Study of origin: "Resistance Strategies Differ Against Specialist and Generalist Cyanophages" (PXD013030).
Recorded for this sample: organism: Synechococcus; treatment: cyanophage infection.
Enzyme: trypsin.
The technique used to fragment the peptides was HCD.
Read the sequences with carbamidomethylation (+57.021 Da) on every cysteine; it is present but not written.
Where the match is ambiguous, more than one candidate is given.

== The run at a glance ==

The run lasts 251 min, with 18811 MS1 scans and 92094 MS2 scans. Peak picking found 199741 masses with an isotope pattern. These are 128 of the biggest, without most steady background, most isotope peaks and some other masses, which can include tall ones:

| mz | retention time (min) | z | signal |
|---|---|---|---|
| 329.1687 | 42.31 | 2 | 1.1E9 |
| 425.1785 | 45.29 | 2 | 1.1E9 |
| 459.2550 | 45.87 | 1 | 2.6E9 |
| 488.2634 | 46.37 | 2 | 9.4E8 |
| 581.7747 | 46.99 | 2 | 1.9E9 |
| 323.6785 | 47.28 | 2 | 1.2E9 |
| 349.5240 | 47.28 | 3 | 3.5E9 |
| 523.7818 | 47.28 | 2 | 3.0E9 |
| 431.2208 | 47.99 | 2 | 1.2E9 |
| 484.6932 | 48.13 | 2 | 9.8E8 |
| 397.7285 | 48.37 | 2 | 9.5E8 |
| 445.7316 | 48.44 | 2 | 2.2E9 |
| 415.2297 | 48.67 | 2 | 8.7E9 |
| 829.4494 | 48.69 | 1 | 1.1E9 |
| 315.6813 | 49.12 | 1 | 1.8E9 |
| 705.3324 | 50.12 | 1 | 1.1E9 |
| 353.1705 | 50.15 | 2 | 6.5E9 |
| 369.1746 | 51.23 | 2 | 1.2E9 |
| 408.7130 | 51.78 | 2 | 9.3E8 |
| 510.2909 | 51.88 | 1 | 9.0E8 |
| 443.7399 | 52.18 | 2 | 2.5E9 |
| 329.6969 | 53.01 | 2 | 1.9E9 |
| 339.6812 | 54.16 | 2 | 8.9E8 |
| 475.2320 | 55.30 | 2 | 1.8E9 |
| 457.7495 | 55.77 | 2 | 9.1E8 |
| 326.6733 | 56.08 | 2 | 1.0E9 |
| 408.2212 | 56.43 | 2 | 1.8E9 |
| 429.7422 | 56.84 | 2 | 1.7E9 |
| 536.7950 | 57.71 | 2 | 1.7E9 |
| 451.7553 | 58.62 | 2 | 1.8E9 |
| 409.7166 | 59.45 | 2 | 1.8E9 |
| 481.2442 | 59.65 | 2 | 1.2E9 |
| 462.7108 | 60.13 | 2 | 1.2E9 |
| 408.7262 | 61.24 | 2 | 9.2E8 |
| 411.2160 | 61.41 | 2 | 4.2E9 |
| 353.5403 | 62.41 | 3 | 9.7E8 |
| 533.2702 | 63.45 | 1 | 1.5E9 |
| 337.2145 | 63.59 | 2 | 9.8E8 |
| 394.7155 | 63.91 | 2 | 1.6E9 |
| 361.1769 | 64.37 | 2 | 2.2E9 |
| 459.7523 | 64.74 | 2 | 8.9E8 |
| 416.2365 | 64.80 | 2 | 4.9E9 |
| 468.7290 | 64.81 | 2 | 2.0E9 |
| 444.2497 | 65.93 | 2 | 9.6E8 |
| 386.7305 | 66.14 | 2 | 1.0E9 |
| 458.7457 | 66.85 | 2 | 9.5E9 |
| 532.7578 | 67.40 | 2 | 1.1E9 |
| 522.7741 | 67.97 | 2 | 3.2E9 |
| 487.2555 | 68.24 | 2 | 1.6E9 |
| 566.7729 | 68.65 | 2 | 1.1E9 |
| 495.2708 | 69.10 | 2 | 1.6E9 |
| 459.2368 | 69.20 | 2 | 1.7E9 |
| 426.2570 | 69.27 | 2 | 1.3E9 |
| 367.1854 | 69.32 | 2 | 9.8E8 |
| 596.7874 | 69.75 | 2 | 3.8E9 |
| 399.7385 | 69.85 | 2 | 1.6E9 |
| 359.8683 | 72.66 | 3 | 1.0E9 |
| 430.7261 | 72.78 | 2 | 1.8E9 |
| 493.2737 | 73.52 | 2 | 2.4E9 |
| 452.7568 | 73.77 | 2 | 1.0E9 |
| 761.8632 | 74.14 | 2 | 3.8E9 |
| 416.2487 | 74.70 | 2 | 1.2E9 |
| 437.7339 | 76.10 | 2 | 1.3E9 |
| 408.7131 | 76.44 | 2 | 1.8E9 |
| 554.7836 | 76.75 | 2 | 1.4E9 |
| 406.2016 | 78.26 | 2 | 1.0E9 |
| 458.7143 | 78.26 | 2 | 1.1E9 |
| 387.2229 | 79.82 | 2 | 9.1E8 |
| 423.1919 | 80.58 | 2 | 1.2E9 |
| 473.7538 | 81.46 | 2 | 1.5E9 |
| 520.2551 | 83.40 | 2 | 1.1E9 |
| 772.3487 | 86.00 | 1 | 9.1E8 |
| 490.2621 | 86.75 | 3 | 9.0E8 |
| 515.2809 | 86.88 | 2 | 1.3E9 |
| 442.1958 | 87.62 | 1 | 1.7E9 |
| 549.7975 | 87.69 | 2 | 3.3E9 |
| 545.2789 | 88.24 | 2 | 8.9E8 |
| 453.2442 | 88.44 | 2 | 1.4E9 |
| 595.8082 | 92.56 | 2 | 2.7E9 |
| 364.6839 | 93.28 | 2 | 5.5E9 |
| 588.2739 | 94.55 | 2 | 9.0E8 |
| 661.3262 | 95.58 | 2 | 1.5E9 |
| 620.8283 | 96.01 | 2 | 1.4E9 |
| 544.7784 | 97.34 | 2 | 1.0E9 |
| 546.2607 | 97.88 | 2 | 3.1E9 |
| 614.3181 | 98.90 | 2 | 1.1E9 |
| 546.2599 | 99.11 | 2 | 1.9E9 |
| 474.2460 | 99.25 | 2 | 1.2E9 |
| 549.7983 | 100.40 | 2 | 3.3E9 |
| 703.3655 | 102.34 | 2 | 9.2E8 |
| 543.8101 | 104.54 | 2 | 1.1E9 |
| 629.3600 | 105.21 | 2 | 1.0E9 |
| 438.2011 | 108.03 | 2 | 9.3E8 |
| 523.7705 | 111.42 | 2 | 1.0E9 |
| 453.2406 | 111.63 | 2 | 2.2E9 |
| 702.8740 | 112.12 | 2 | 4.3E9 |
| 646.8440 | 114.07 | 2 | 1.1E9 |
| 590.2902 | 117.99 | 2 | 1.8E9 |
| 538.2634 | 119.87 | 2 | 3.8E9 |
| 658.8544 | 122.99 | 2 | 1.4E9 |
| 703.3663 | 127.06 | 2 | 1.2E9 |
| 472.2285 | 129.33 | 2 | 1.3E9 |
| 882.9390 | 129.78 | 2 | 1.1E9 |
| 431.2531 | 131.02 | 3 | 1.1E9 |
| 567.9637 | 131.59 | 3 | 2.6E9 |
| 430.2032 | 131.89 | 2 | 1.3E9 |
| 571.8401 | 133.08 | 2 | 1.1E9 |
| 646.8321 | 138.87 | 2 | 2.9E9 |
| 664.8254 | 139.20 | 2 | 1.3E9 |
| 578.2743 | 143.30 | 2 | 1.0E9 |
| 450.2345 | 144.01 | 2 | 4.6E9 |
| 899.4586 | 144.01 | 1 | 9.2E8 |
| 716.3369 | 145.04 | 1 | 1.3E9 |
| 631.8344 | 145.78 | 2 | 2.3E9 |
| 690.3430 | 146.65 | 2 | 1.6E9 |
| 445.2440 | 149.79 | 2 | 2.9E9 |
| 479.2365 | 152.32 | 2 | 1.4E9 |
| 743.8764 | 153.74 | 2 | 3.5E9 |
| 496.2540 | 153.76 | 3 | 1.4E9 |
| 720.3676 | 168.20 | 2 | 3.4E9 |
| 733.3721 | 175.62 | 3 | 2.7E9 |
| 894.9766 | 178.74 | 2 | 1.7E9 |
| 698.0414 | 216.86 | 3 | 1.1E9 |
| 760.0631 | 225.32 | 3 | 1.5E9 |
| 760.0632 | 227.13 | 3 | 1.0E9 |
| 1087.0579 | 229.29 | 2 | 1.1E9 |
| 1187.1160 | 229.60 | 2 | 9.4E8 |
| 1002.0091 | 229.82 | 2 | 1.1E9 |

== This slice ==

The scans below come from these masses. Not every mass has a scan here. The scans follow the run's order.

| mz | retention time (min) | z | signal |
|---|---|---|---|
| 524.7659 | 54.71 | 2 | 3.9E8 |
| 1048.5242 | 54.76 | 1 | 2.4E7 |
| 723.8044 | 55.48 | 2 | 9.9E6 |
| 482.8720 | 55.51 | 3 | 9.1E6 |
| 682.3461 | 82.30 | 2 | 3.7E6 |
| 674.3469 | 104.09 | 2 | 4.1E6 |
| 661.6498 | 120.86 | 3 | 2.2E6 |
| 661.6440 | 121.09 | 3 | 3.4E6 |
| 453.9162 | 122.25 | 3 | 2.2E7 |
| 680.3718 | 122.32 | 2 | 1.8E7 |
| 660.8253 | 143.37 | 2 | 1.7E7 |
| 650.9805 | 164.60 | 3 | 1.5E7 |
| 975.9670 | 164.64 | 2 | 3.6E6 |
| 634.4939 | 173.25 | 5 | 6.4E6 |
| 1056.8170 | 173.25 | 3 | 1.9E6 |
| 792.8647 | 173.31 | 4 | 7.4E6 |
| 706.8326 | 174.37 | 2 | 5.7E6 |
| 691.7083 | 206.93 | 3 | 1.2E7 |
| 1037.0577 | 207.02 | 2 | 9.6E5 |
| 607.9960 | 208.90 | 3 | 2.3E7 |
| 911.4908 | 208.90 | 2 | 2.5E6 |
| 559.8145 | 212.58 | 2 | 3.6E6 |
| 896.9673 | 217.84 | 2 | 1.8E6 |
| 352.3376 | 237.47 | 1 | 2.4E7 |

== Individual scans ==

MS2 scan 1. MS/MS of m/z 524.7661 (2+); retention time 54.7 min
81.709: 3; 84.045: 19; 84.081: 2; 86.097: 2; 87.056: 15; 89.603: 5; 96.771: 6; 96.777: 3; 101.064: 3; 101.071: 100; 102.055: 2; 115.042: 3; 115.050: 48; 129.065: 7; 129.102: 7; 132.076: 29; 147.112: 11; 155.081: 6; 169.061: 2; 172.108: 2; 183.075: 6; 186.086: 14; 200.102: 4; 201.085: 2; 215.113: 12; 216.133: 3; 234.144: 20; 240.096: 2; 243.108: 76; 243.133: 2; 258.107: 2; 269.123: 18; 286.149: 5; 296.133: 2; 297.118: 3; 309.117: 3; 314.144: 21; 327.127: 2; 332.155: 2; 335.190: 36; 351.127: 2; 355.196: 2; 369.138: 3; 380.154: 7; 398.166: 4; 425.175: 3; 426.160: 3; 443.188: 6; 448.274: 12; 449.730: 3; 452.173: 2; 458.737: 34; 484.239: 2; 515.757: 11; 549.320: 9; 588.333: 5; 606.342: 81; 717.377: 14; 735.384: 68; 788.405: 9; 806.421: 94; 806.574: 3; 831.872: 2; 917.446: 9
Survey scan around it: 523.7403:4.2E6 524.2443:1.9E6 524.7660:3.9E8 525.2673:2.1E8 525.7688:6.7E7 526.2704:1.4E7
Fragment assignments:
  84.045 imm E-H2O
  84.081 imm K-NH3
  86.097 imm L/I
  87.056 a(2)
  101.071 imm Q
  102.055 imm E
  115.050 b(2)
  129.102 y(1)-H2O
  147.112 y(1)
  172.108 int. QA-CO
  183.075 int. AE-H2O
  186.086 int. GQ
  200.102 int. QA
  201.085 int. AE
  215.113 a(3)
  216.133 y(2)-H2O
  234.144 y(2)
  240.096 int. AEG-H2O
  243.108 b(3)
  258.107 int. AEG
  286.149 a(4)
  296.133 b(4)-H2O
  297.118 b(4)-NH3
  314.144 b(4)
  335.190 y(3)
  425.175 b(5)-H2O
  426.160 b(5)-NH3
  443.188 b(5)
  448.274 y(4)
  458.737 y(9)-H2O++
  515.757 p-H2O++
  549.320 y(5)
  588.333 y(6)-H2O
  606.342 y(6)
  717.377 y(7)-H2O
  735.384 y(7)
  788.405 y(8)-H2O
  806.421 y(8)
  917.446 y(9)-NH3
Rank 1: GGQAEGTLTSK
P(correct): 0.99

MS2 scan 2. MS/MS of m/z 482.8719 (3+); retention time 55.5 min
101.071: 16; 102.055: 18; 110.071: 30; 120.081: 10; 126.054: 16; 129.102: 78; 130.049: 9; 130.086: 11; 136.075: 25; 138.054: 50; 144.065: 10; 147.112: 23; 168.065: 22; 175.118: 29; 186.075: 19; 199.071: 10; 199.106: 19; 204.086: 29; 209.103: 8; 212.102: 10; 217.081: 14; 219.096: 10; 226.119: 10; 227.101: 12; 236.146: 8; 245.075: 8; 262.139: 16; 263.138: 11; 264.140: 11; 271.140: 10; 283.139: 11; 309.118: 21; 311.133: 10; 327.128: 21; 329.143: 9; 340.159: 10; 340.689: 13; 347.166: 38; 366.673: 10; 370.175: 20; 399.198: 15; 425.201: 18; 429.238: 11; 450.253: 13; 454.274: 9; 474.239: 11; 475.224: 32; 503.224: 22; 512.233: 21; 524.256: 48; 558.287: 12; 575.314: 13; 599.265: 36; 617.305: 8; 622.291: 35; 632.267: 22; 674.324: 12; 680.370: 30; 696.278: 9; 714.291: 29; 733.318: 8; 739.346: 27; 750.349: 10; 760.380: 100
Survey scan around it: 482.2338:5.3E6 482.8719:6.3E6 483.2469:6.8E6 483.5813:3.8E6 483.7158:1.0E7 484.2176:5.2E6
Fragment assignments:
  101.071 imm Q
  102.055 imm E
  120.081 b(2)-H2O++
  129.102 y(1)-H2O
  130.086 y(1)-NH3
  136.075 imm Y
  147.112 y(1)
  262.139 y(2)
  425.201 y(3)
  503.224 b(4)
  512.233 y(4)
  599.265 y(5)
  632.267 b(5)
  696.278 y(6)-H2O
  714.291 y(6)
  733.318 b(6)
Rank 1: KQMDETDSSYDK
P(correct): 0.99

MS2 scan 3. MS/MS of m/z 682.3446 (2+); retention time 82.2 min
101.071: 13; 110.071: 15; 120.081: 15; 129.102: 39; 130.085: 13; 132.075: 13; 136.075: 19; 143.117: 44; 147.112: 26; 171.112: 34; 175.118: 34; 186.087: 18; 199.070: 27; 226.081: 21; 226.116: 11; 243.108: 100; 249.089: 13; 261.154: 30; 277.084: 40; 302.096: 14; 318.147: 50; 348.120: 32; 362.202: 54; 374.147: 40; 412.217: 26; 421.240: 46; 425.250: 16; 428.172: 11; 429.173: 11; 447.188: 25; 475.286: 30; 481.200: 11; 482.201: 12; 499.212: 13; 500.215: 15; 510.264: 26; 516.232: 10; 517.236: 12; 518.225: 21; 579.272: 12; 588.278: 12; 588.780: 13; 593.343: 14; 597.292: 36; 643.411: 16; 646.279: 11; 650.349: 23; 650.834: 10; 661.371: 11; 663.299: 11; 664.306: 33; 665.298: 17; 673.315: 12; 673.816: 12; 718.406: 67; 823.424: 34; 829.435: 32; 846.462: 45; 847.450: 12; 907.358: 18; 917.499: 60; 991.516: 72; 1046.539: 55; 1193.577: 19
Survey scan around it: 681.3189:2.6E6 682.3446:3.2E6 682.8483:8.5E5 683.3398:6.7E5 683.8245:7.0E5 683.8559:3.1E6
Fragment assignments:
  101.071 imm Q
  129.102 y(1)-H2O
  130.085 y(1)-NH3
  143.117 a(2)
  147.112 y(1)
  171.112 b(2)
  186.087 int. QG
  249.089 int. M[Oxidation]E-CO
  261.154 y(2)
  277.084 int. M[Oxidation]E
  318.147 b(3)
  348.120 int. M[Oxidation]EA
  362.202 y(3)
  447.188 b(4)
  475.286 y(4)
  500.215 b(5)-H2O
  518.225 b(5)
  588.780 y(11)-NH3++
  597.292 y(11)++
  646.279 b(6)
  650.349 p-CH4SO++
  718.406 y(7)
  829.435 y(8)-NH3
  846.462 y(8)
  917.499 y(9)
  1046.539 y(10)
  1193.577 y(11)
Rank 1: AVM[Oxidation]EAQGSVLTNK
P(correct): 0.99

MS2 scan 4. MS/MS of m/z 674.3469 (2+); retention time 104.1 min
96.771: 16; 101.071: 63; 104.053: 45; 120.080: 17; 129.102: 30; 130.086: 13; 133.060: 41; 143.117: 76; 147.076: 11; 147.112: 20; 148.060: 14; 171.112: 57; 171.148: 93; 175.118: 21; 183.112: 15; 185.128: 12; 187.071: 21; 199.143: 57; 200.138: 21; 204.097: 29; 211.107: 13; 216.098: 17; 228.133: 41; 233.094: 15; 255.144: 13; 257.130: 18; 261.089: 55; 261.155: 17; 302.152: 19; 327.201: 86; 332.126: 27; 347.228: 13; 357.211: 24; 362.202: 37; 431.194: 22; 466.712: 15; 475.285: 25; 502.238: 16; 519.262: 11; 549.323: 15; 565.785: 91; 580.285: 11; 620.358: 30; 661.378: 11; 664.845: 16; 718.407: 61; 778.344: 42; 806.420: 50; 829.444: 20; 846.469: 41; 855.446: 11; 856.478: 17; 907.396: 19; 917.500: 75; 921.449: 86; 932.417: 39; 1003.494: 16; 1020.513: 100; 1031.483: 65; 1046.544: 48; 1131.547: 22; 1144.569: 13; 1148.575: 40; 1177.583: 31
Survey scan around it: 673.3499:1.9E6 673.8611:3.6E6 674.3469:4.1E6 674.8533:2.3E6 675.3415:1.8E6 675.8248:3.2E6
Compared with scan 3, the neutral mass is about 16.00 Da lighter. Recurring here: scan 3's y(1), y(2), y(3), y(4), y(7), y(8), y(9) and y(10). Shifted by that mass: that scan's b(3) to 302.152, b(4) to 431.194, y(11) to 1177.583.
Fragment assignments:
  101.071 imm Q
  104.053 imm M
  129.102 y(1)-H2O
  130.086 y(1)-NH3
  143.117 a(2)
  147.112 y(1)
  171.112 b(2)
  261.155 y(2)
  302.152 b(3)
  332.126 int. MEA
  357.211 int. GSVL
  362.202 y(3)
  431.194 b(4)
  475.285 y(4)
  580.285 y(11)-H2O++
  718.407 y(7)
  829.444 y(8)-NH3
  846.469 y(8)
  917.500 y(9)
  1046.544 y(10)
  1177.583 y(11)
Rank 1: AVMEAQGSVLTNK
P(correct): 0.99

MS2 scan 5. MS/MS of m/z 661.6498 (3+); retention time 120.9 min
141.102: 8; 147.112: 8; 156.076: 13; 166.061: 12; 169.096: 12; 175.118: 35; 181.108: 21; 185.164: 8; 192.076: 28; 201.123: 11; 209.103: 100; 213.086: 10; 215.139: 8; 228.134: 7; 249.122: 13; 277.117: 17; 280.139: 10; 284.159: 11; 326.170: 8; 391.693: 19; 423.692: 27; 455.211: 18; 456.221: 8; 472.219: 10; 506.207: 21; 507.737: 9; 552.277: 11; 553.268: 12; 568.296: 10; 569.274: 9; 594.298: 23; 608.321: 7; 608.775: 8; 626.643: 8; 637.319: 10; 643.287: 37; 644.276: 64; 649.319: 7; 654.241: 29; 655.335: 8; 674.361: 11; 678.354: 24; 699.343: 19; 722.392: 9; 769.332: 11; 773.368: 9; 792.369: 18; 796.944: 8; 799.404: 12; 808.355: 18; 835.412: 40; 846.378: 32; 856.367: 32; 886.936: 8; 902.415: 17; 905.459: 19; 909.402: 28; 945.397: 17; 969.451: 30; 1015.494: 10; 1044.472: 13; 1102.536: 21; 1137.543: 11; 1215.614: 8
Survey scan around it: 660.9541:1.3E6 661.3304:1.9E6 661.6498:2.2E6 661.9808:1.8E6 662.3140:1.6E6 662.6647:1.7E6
Fragment assignments:
  147.112 y(1)
  209.103 y(4)-NH3++
  423.692 b(7)++
  472.219 b(8)++
  507.737 b(9)++
  552.277 b(5)
  569.274 y(11)++
  699.343 b(6)
  769.332 y(7)
  792.369 y(8)-CH4SO
  846.378 b(7)
  856.367 y(8)
  905.459 y(9)-CH4SO
  969.451 y(9)
  1137.543 y(11)
Rank 1: ATHEIFM[Oxidation]PALSSTM[Oxidation]TEGK
P(correct): 0.85

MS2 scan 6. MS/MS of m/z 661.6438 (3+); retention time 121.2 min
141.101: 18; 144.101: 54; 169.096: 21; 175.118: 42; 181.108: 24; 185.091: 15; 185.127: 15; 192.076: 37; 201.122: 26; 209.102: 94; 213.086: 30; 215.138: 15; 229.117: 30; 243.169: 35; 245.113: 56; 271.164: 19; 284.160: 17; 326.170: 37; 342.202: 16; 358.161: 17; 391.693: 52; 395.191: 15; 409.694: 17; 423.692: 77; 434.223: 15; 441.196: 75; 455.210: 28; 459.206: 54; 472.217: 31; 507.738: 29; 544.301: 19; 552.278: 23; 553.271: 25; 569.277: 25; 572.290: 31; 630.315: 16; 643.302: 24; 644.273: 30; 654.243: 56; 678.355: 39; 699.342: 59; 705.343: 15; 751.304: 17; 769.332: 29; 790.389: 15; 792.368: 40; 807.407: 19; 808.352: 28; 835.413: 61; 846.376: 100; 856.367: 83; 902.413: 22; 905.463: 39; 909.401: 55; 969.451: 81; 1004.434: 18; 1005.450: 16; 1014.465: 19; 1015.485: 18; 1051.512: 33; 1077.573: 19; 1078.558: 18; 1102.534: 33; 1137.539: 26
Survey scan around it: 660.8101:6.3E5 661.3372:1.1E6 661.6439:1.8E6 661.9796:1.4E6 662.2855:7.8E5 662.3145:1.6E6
The same precursor as scan 5 and at about the same time. Shared peaks include that scan's b(7)++, b(8)++, b(9)++, y(7), y(8), y(9), y(11) and y(11)++.
Fragment assignments:
  209.102 y(4)-NH3++
  423.692 b(7)++
  434.223 y(4)
  472.217 b(8)++
  507.738 b(9)++
  552.278 b(5)
  569.277 y(11)++
  699.342 b(6)
  705.343 y(7)-CH4SO
  769.332 y(7)
  792.368 y(8)-CH4SO
  846.376 b(7)
  856.367 y(8)
  969.451 y(9)
  1014.465 b(9)
  1137.539 y(11)
Rank 1: ATHEIFM[Oxidation]PALSSTM[Oxidation]TEGK
P(correct): 0.85

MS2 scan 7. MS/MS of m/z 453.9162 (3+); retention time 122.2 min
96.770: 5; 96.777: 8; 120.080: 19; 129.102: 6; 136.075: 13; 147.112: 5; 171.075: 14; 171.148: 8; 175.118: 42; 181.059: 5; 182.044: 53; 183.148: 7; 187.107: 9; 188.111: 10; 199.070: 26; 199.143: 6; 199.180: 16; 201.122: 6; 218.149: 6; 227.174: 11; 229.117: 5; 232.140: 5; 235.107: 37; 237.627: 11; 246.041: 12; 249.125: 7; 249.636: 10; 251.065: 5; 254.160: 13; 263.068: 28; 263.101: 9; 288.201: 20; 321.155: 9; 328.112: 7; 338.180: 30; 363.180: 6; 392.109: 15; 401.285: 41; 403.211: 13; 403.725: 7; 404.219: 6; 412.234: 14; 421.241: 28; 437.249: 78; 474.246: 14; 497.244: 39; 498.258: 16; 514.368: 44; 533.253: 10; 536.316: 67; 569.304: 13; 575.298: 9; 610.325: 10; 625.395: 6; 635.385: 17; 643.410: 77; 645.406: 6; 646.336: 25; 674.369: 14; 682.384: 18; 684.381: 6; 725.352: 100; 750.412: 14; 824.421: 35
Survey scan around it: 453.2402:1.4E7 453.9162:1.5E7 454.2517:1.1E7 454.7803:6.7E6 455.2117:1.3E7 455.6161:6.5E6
Fragment assignments:
  136.075 imm Y
  175.118 y(1)
  249.125 b(4)++
  254.160 b(2)
  321.155 y(2)-NH3
  338.180 y(2)
  363.180 b(6)++
  437.249 y(3)
  497.244 b(4)
  536.316 y(4)
  610.325 b(5)
  635.385 y(5)
  725.352 b(6)
  750.412 y(6)
  824.421 b(7)
Rank 1: RPQDLDVVVYR
P(correct): 0.99
Further peaks fit a co-eluting peptide: DM[Oxidation]EIILR/2 at m/z 453.24, with b(2) 263.068, y(2) 288.201, b(3) 392.109, y(3) 401.285, y(4) 514.368, y(5) 643.410

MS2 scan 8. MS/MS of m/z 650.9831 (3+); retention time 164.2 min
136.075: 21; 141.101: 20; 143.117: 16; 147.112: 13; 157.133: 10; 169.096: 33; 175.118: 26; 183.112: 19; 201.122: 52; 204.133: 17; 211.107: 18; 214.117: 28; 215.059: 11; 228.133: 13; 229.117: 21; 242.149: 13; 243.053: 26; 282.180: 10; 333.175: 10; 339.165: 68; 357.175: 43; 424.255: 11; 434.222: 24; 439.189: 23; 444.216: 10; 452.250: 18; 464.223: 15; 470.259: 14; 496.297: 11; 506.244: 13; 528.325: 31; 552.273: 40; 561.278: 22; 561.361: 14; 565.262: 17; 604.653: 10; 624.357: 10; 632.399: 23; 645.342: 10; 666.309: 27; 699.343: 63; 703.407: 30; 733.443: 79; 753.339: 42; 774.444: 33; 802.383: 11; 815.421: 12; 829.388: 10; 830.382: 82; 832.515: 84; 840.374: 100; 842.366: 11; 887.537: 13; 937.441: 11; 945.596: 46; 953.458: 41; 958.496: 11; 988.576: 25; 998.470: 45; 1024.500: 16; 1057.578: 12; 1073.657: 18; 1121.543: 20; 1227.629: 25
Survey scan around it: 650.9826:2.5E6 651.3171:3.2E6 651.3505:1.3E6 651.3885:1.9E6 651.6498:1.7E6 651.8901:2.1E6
Relative to scan 6, this peptide measures about 31.98 Da lighter. The peaks in common include scan 6's b(5), b(6) and y(4).
Fragment assignments:
  147.112 y(1)
  204.133 y(2)
  282.180 int. PAL
  333.175 y(3)
  434.222 y(4)
  439.189 b(4)
  464.223 b(8)++
  552.273 b(5)
  561.278 y(11)++
  565.262 y(5)
  666.309 y(6)
  699.343 b(6)
  753.339 y(7)
  802.383 a(7)
  830.382 b(7)
  840.374 y(8)
  953.458 y(9)
  998.470 b(9)
  1024.500 y(10)
  1121.543 y(11)
Rank 1: ATHEIFMPALSSTMTEGK
P(correct): 0.99
Further peaks fit a co-eluting peptide: EVQIVTASLTLK/2 at m/z 651.39, with b(2) 229.117, b(3) 357.175, b(4) 470.259, y(5) 561.361, y(6) 632.399, y(7) 733.443, y(8) 832.515, y(9) 945.596, y(10) 1073.657

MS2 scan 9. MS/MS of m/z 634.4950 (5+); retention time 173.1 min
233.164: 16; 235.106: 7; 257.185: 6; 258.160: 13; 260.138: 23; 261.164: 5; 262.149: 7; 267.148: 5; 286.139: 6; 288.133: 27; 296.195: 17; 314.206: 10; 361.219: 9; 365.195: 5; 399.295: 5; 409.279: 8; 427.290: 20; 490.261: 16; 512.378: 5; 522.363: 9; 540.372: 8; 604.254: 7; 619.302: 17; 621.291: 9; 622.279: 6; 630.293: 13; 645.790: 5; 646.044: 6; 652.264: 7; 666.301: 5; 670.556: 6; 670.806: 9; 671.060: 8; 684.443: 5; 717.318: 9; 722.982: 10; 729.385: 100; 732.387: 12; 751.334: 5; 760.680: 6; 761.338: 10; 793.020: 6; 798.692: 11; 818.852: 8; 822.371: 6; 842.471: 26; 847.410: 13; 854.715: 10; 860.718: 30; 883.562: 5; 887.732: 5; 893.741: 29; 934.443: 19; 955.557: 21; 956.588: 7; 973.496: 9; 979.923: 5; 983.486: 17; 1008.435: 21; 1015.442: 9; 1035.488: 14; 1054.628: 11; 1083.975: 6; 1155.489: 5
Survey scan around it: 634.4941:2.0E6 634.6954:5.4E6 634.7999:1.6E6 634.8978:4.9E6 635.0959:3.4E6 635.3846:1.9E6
Fragment assignments:
  262.149 y(2)
  286.139 b(3)-H2O
  361.219 y(3)
  490.261 y(4)
  619.302 y(5)
  621.291 y(11)-H2O++
  630.293 y(11)++
  666.301 b(17)+++
  722.982 y(19)+++
  732.387 y(6)
  760.680 y(20)+++
  761.338 y(13)++
  798.692 y(21)+++
  818.852 y(14)++
  847.410 y(7)
  860.718 y(22)+++
  893.741 b(23)+++
  934.443 y(8)
  979.923 y(17)++
  1015.442 y(18)++
  1035.488 y(9)
  1083.975 y(19)++
Rank 1: TTTWVWNLHANAHDFDSHTSDLEEVSR
P(correct): 0.99
Further peaks fit a co-eluting peptide: LTVLLPQSLER/2 at m/z 634.88, with b(3) 314.206, b(4) 427.290, b(5) 540.372, y(6) 729.385, y(7) 842.471, y(8) 955.557, y(9) 1054.628

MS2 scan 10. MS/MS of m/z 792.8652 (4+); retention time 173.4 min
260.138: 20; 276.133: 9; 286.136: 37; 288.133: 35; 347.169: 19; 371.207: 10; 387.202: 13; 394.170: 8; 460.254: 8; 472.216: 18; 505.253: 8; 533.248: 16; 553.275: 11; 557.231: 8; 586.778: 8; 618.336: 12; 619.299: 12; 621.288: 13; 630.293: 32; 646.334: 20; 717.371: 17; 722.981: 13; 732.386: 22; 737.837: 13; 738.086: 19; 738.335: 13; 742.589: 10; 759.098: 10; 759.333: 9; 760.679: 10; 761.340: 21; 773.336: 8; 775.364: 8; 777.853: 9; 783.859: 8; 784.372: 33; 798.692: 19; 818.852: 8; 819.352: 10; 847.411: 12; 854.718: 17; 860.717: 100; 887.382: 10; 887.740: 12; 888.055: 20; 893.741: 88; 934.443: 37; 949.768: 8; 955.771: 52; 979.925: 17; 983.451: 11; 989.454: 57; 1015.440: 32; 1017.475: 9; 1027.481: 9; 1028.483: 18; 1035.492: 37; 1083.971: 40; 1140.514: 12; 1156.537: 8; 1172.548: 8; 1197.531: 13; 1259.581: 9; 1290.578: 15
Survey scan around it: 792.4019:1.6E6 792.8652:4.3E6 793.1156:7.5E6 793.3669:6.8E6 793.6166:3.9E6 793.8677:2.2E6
Same neutral mass as scan 9, at another charge and at about the same time. Shared peaks include scan 9's y(14)++, y(17)++, y(18)++, y(19)++, y(19)+++, y(20)+++, y(21)+++ and y(22)+++.
Fragment assignments:
  260.138 int. TW-CO
  286.136 b(3)-H2O
  288.133 int. TW
  387.202 int. TWV
  472.216 b(4)-H2O
  586.778 y(10)++
  619.299 y(5)
  621.288 y(11)-H2O++
  630.293 y(11)++
  722.981 y(19)+++
  732.386 y(6)
  760.679 y(20)+++
  761.340 y(13)++
  798.692 y(21)+++
  818.852 y(14)++
  819.352 y(14)++ isotope
  847.411 y(7)
  860.717 y(22)+++
  887.382 y(15)++
  934.443 y(8)
  955.771 y(24)+++
  979.925 y(17)++
  989.454 y(25)+++
  1015.440 y(18)++
  1017.475 y(9)-H2O
  1035.492 y(9)
  1083.971 y(19)++
  1140.514 y(20)++
  1172.548 y(10)
  1197.531 y(21)++
  1259.581 y(11)
  1290.578 y(22)++
Rank 1: TTTWVWNLHANAHDFDSHTSDLEEVSR
P(correct): 0.99

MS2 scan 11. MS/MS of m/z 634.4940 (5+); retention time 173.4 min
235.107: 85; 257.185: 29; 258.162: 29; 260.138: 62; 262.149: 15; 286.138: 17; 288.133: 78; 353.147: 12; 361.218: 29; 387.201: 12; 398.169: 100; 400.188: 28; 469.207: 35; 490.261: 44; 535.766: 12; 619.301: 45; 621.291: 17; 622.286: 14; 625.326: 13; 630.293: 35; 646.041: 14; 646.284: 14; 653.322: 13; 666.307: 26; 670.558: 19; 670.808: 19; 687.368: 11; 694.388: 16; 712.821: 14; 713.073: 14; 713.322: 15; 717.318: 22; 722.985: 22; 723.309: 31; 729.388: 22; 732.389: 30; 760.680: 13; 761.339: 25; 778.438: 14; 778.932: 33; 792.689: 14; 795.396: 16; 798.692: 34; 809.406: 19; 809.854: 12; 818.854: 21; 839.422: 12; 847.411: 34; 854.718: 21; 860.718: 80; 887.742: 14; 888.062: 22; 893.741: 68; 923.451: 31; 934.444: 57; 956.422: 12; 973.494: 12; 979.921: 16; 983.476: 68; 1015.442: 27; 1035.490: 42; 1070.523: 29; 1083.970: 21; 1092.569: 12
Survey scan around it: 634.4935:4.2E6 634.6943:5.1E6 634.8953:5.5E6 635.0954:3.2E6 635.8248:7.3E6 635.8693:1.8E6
Same neutral mass as scan 10, at another charge and at about the same time. Recurring here: that scan's y(14)++, y(17)++, y(18)++, y(19)++, y(19)+++, y(20)+++, y(21)+++ and y(22)+++.
Fragment assignments:
  260.138 int. TW-CO
  262.149 y(2)
  286.138 b(3)-H2O
  288.133 int. TW
  361.218 y(3)
  387.201 int. TWV
  490.261 y(4)
  619.301 y(5)
  621.291 y(11)-H2O++
  630.293 y(11)++
  666.307 b(17)+++
  722.985 y(19)+++
  732.389 y(6)
  760.680 y(20)+++
  761.339 y(13)++
  798.692 y(21)+++
  809.854 y(14)-H2O++
  818.854 y(14)++
  847.411 y(7)
  860.718 y(22)+++
  893.741 b(23)+++
  934.444 y(8)
  979.921 y(17)++
  1015.442 y(18)++
  1035.490 y(9)
  1083.970 y(19)++
Rank 1: TTTWVWNLHANAHDFDSHTSDLEEVSR
P(correct): 0.99

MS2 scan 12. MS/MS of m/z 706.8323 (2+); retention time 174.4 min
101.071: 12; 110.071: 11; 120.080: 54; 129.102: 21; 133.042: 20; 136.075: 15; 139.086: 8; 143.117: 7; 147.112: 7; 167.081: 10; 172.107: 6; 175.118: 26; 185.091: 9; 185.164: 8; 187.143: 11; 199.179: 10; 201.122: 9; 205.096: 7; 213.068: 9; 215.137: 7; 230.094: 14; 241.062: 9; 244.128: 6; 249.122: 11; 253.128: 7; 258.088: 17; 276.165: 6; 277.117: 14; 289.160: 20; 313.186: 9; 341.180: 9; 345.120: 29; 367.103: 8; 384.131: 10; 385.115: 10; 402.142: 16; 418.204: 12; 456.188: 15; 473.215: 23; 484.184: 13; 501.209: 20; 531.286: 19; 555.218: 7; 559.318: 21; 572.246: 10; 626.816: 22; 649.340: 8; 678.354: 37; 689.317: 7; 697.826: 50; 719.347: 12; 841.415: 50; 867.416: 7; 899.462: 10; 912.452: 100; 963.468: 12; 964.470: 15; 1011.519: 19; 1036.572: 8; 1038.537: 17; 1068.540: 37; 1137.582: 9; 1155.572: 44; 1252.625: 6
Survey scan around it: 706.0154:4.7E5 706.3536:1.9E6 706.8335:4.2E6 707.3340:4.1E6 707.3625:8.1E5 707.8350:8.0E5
Fragment assignments:
  120.080 imm F
  133.042 a(1)
  136.075 imm Y
  167.081 int. PS-H2O
  175.118 y(1)
  185.091 int. PS
  230.094 a(2)
  244.128 int. SGV
  258.088 b(2)
  289.160 y(2)
  341.180 int. PSGV
  345.120 b(3)
  384.131 b(4)-H2O
  402.142 b(4)
  418.204 y(3)
  473.215 a(5)
  501.209 b(5)
  531.286 y(4)
  572.246 b(6)
  626.816 y(11)++
  678.354 y(5)
  697.826 p-H2O++
  841.415 y(6)
  912.452 y(7)
  1011.519 y(8)
  1068.540 y(9)
  1155.572 y(10)
  1252.625 y(11)
Rank 1: CPSGVAYFLENR
P(correct): 0.99

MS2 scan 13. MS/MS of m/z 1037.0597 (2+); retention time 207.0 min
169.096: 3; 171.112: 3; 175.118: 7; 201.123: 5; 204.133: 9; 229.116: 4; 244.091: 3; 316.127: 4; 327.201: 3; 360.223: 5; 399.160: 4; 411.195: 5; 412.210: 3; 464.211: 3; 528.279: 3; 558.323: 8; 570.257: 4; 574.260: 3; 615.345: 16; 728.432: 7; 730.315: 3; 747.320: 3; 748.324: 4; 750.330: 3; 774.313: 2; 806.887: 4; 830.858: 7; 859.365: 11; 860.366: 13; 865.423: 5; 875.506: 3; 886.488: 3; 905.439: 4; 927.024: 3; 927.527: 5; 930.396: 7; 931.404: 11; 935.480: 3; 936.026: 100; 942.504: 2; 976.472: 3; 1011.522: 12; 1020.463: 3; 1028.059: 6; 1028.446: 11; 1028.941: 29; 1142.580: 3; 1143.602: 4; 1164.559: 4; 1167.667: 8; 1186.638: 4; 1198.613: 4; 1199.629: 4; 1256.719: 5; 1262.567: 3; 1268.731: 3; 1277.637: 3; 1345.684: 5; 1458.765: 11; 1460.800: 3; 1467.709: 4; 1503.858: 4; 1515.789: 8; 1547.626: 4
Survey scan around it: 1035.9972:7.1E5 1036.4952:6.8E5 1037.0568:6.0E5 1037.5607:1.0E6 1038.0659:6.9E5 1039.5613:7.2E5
Fragment assignments:
  171.112 int. LG
  204.133 y(2)
  360.223 y(4)
  558.323 y(6)
  570.257 b(5)
  615.345 y(7)
  728.432 y(8)
  875.506 y(9)
  927.024 y(18)-H2O++
  927.527 y(18)-NH3++
  935.480 b(18)++
  936.026 y(18)++
  1028.059 p-H2O++
  1198.613 b(11)
  1345.684 b(12)
  1458.765 b(13)
  1503.858 y(15)
  1515.789 b(14)
Rank 1: SDPNRPIASFLFLGPTGVGK
P(correct): 0.90

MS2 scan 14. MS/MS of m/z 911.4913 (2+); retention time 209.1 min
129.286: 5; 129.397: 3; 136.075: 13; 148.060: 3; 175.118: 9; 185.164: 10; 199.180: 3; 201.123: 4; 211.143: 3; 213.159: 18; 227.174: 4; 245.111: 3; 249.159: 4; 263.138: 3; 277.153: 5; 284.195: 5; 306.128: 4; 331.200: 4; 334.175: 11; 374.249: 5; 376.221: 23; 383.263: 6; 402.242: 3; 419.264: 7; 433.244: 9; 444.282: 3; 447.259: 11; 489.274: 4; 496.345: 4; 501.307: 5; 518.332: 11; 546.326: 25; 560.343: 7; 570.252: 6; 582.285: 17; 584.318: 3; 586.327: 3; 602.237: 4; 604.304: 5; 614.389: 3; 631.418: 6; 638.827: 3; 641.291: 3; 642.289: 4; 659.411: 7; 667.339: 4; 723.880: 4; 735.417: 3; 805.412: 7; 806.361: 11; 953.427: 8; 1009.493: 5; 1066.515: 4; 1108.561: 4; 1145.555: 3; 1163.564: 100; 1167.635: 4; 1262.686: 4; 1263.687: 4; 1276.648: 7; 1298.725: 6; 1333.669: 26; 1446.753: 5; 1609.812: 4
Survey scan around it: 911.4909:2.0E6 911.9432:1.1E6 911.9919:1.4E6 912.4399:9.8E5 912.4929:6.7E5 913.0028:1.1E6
Fragment assignments:
  136.075 imm Y
  175.118 y(1)
  185.164 a(2)
  211.143 int. LP
  213.159 b(2)
  249.159 int. YL-CO
  263.138 int. VY
  277.153 int. YL
  284.195 int. LGL
  334.175 int. YLG
  374.249 y(3)
  376.221 b(3)
  433.244 int. VYLG
  447.259 int. YLGL
  489.274 y(4)
  518.332 a(5)
  546.326 b(5)
  582.285 y(10)++
  604.304 y(5)
  631.418 a(6)
  638.827 y(11)++
  659.411 b(6)
  667.339 y(12)++
  723.880 y(13)++
  805.412 y(14)++
  806.361 y(7)
  953.427 y(8)
  1066.515 y(9)
  1145.555 y(10)-H2O
  1163.564 y(10)
  1276.648 y(11)
  1333.669 y(12)
  1446.753 y(13)
  1609.812 y(14)
Rank 1: IVYLGLPLFSDDDAKR
P(correct): 0.99

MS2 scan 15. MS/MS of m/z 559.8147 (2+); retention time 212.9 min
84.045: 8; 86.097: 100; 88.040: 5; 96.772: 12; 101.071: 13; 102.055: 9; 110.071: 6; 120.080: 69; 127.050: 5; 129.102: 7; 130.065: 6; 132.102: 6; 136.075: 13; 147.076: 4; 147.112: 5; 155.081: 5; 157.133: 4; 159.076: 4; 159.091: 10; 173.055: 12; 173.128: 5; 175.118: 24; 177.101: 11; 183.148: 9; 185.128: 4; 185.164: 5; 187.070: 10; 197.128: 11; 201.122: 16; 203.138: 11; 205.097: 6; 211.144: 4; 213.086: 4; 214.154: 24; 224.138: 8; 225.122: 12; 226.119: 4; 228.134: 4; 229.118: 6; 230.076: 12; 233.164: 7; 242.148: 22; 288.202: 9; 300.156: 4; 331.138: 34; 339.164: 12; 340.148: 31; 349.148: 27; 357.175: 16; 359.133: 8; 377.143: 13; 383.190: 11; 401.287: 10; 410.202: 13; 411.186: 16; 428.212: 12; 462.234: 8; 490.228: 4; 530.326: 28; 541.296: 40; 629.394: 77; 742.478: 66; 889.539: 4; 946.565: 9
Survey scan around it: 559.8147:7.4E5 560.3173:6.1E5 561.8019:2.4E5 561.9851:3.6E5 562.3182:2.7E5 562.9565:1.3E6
Fragment assignments:
  86.097 imm L/I
  88.040 imm D
  120.080 imm F
  173.055 b(2)
  175.118 y(1)
  177.101 int. GF-CO
  201.122 int. ID-CO
  205.097 int. GF
  229.118 int. ID
  230.076 b(3)
  288.202 y(2)
  349.148 a(4)
  359.133 b(4)-H2O
  377.143 b(4)
  401.287 y(3)
  462.234 a(5)
  490.228 b(5)
  629.394 y(5)
  742.478 y(6)
  889.539 y(7)
  946.565 y(8)
Rank 1: GDGFIIDLLR
P(correct): 0.99

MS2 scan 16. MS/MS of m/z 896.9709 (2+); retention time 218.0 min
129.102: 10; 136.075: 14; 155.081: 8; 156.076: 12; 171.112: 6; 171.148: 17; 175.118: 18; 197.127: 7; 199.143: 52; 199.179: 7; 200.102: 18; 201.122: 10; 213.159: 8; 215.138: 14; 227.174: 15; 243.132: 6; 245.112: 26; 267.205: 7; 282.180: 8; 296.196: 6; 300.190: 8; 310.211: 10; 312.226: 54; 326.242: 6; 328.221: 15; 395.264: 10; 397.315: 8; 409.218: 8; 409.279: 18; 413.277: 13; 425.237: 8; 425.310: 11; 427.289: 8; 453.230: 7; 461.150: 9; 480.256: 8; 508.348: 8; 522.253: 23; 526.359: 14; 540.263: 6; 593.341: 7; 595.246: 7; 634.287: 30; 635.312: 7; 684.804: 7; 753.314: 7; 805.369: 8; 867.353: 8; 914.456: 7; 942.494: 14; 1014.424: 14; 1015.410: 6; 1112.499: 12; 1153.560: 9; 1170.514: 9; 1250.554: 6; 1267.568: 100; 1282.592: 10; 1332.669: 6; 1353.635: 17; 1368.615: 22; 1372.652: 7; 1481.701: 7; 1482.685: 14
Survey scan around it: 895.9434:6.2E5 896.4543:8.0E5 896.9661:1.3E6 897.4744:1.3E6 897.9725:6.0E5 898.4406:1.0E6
Fragment assignments:
  136.075 imm Y
  155.081 int. PG
  156.076 y(1)
  171.148 a(2)
  197.127 int. LT-H2O
  199.143 b(2)
  199.179 int. LL-CO
  213.159 int. VL
  215.138 int. LT
  227.174 int. LL
  310.211 int. LLT-H2O
  312.226 b(3)
  326.242 int. VLL
  328.221 int. LLT
  397.315 a(4)
  425.310 b(4)
  427.289 int. VLLT
  508.348 b(5)-H2O
  526.359 b(5)
  595.246 y(4)
  634.287 y(11)++
  684.804 y(12)++
  753.314 y(6)
  867.353 y(7)
  1014.424 y(8)
  1170.514 y(10)
  1267.568 y(11)
  1368.615 y(12)
  1481.701 y(13)
Rank 1: VVLLTPGVFNSAYFEH
P(correct): 0.90

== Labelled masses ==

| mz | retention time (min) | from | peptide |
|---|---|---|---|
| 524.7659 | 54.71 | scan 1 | GGQAEGTLTSK |
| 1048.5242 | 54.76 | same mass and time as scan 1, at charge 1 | GGQAEGTLTSK |
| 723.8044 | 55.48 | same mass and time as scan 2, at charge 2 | KQMDETDSSYDK |
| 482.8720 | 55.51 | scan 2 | KQMDETDSSYDK |
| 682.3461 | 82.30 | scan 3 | AVM[Oxidation]EAQGSVLTNK |
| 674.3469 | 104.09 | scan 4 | AVMEAQGSVLTNK |
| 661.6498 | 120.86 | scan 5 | ATHEIFM[Oxidation]PALSSTM[Oxidation]TEGK |
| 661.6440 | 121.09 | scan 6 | ATHEIFM[Oxidation]PALSSTM[Oxidation]TEGK |
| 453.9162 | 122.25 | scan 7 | RPQDLDVVVYR |
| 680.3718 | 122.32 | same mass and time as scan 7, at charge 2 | RPQDLDVVVYR |
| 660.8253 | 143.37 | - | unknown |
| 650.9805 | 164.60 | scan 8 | ATHEIFMPALSSTMTEGK |
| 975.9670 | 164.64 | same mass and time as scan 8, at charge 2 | ATHEIFMPALSSTMTEGK |
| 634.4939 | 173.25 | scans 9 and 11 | TTTWVWNLHANAHDFDSHTSDLEEVSR |
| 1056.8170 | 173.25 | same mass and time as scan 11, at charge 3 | TTTWVWNLHANAHDFDSHTSDLEEVSR |
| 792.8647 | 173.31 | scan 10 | TTTWVWNLHANAHDFDSHTSDLEEVSR |
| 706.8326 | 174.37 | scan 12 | CPSGVAYFLENR |
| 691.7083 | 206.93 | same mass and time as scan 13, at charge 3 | SDPNRPIASFLFLGPTGVGK |
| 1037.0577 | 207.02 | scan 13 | SDPNRPIASFLFLGPTGVGK |
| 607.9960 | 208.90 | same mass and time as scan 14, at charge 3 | IVYLGLPLFSDDDAKR |
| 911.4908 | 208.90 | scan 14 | IVYLGLPLFSDDDAKR |
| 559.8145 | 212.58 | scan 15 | GDGFIIDLLR |
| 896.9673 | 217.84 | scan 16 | VVLLTPGVFNSAYFEH |
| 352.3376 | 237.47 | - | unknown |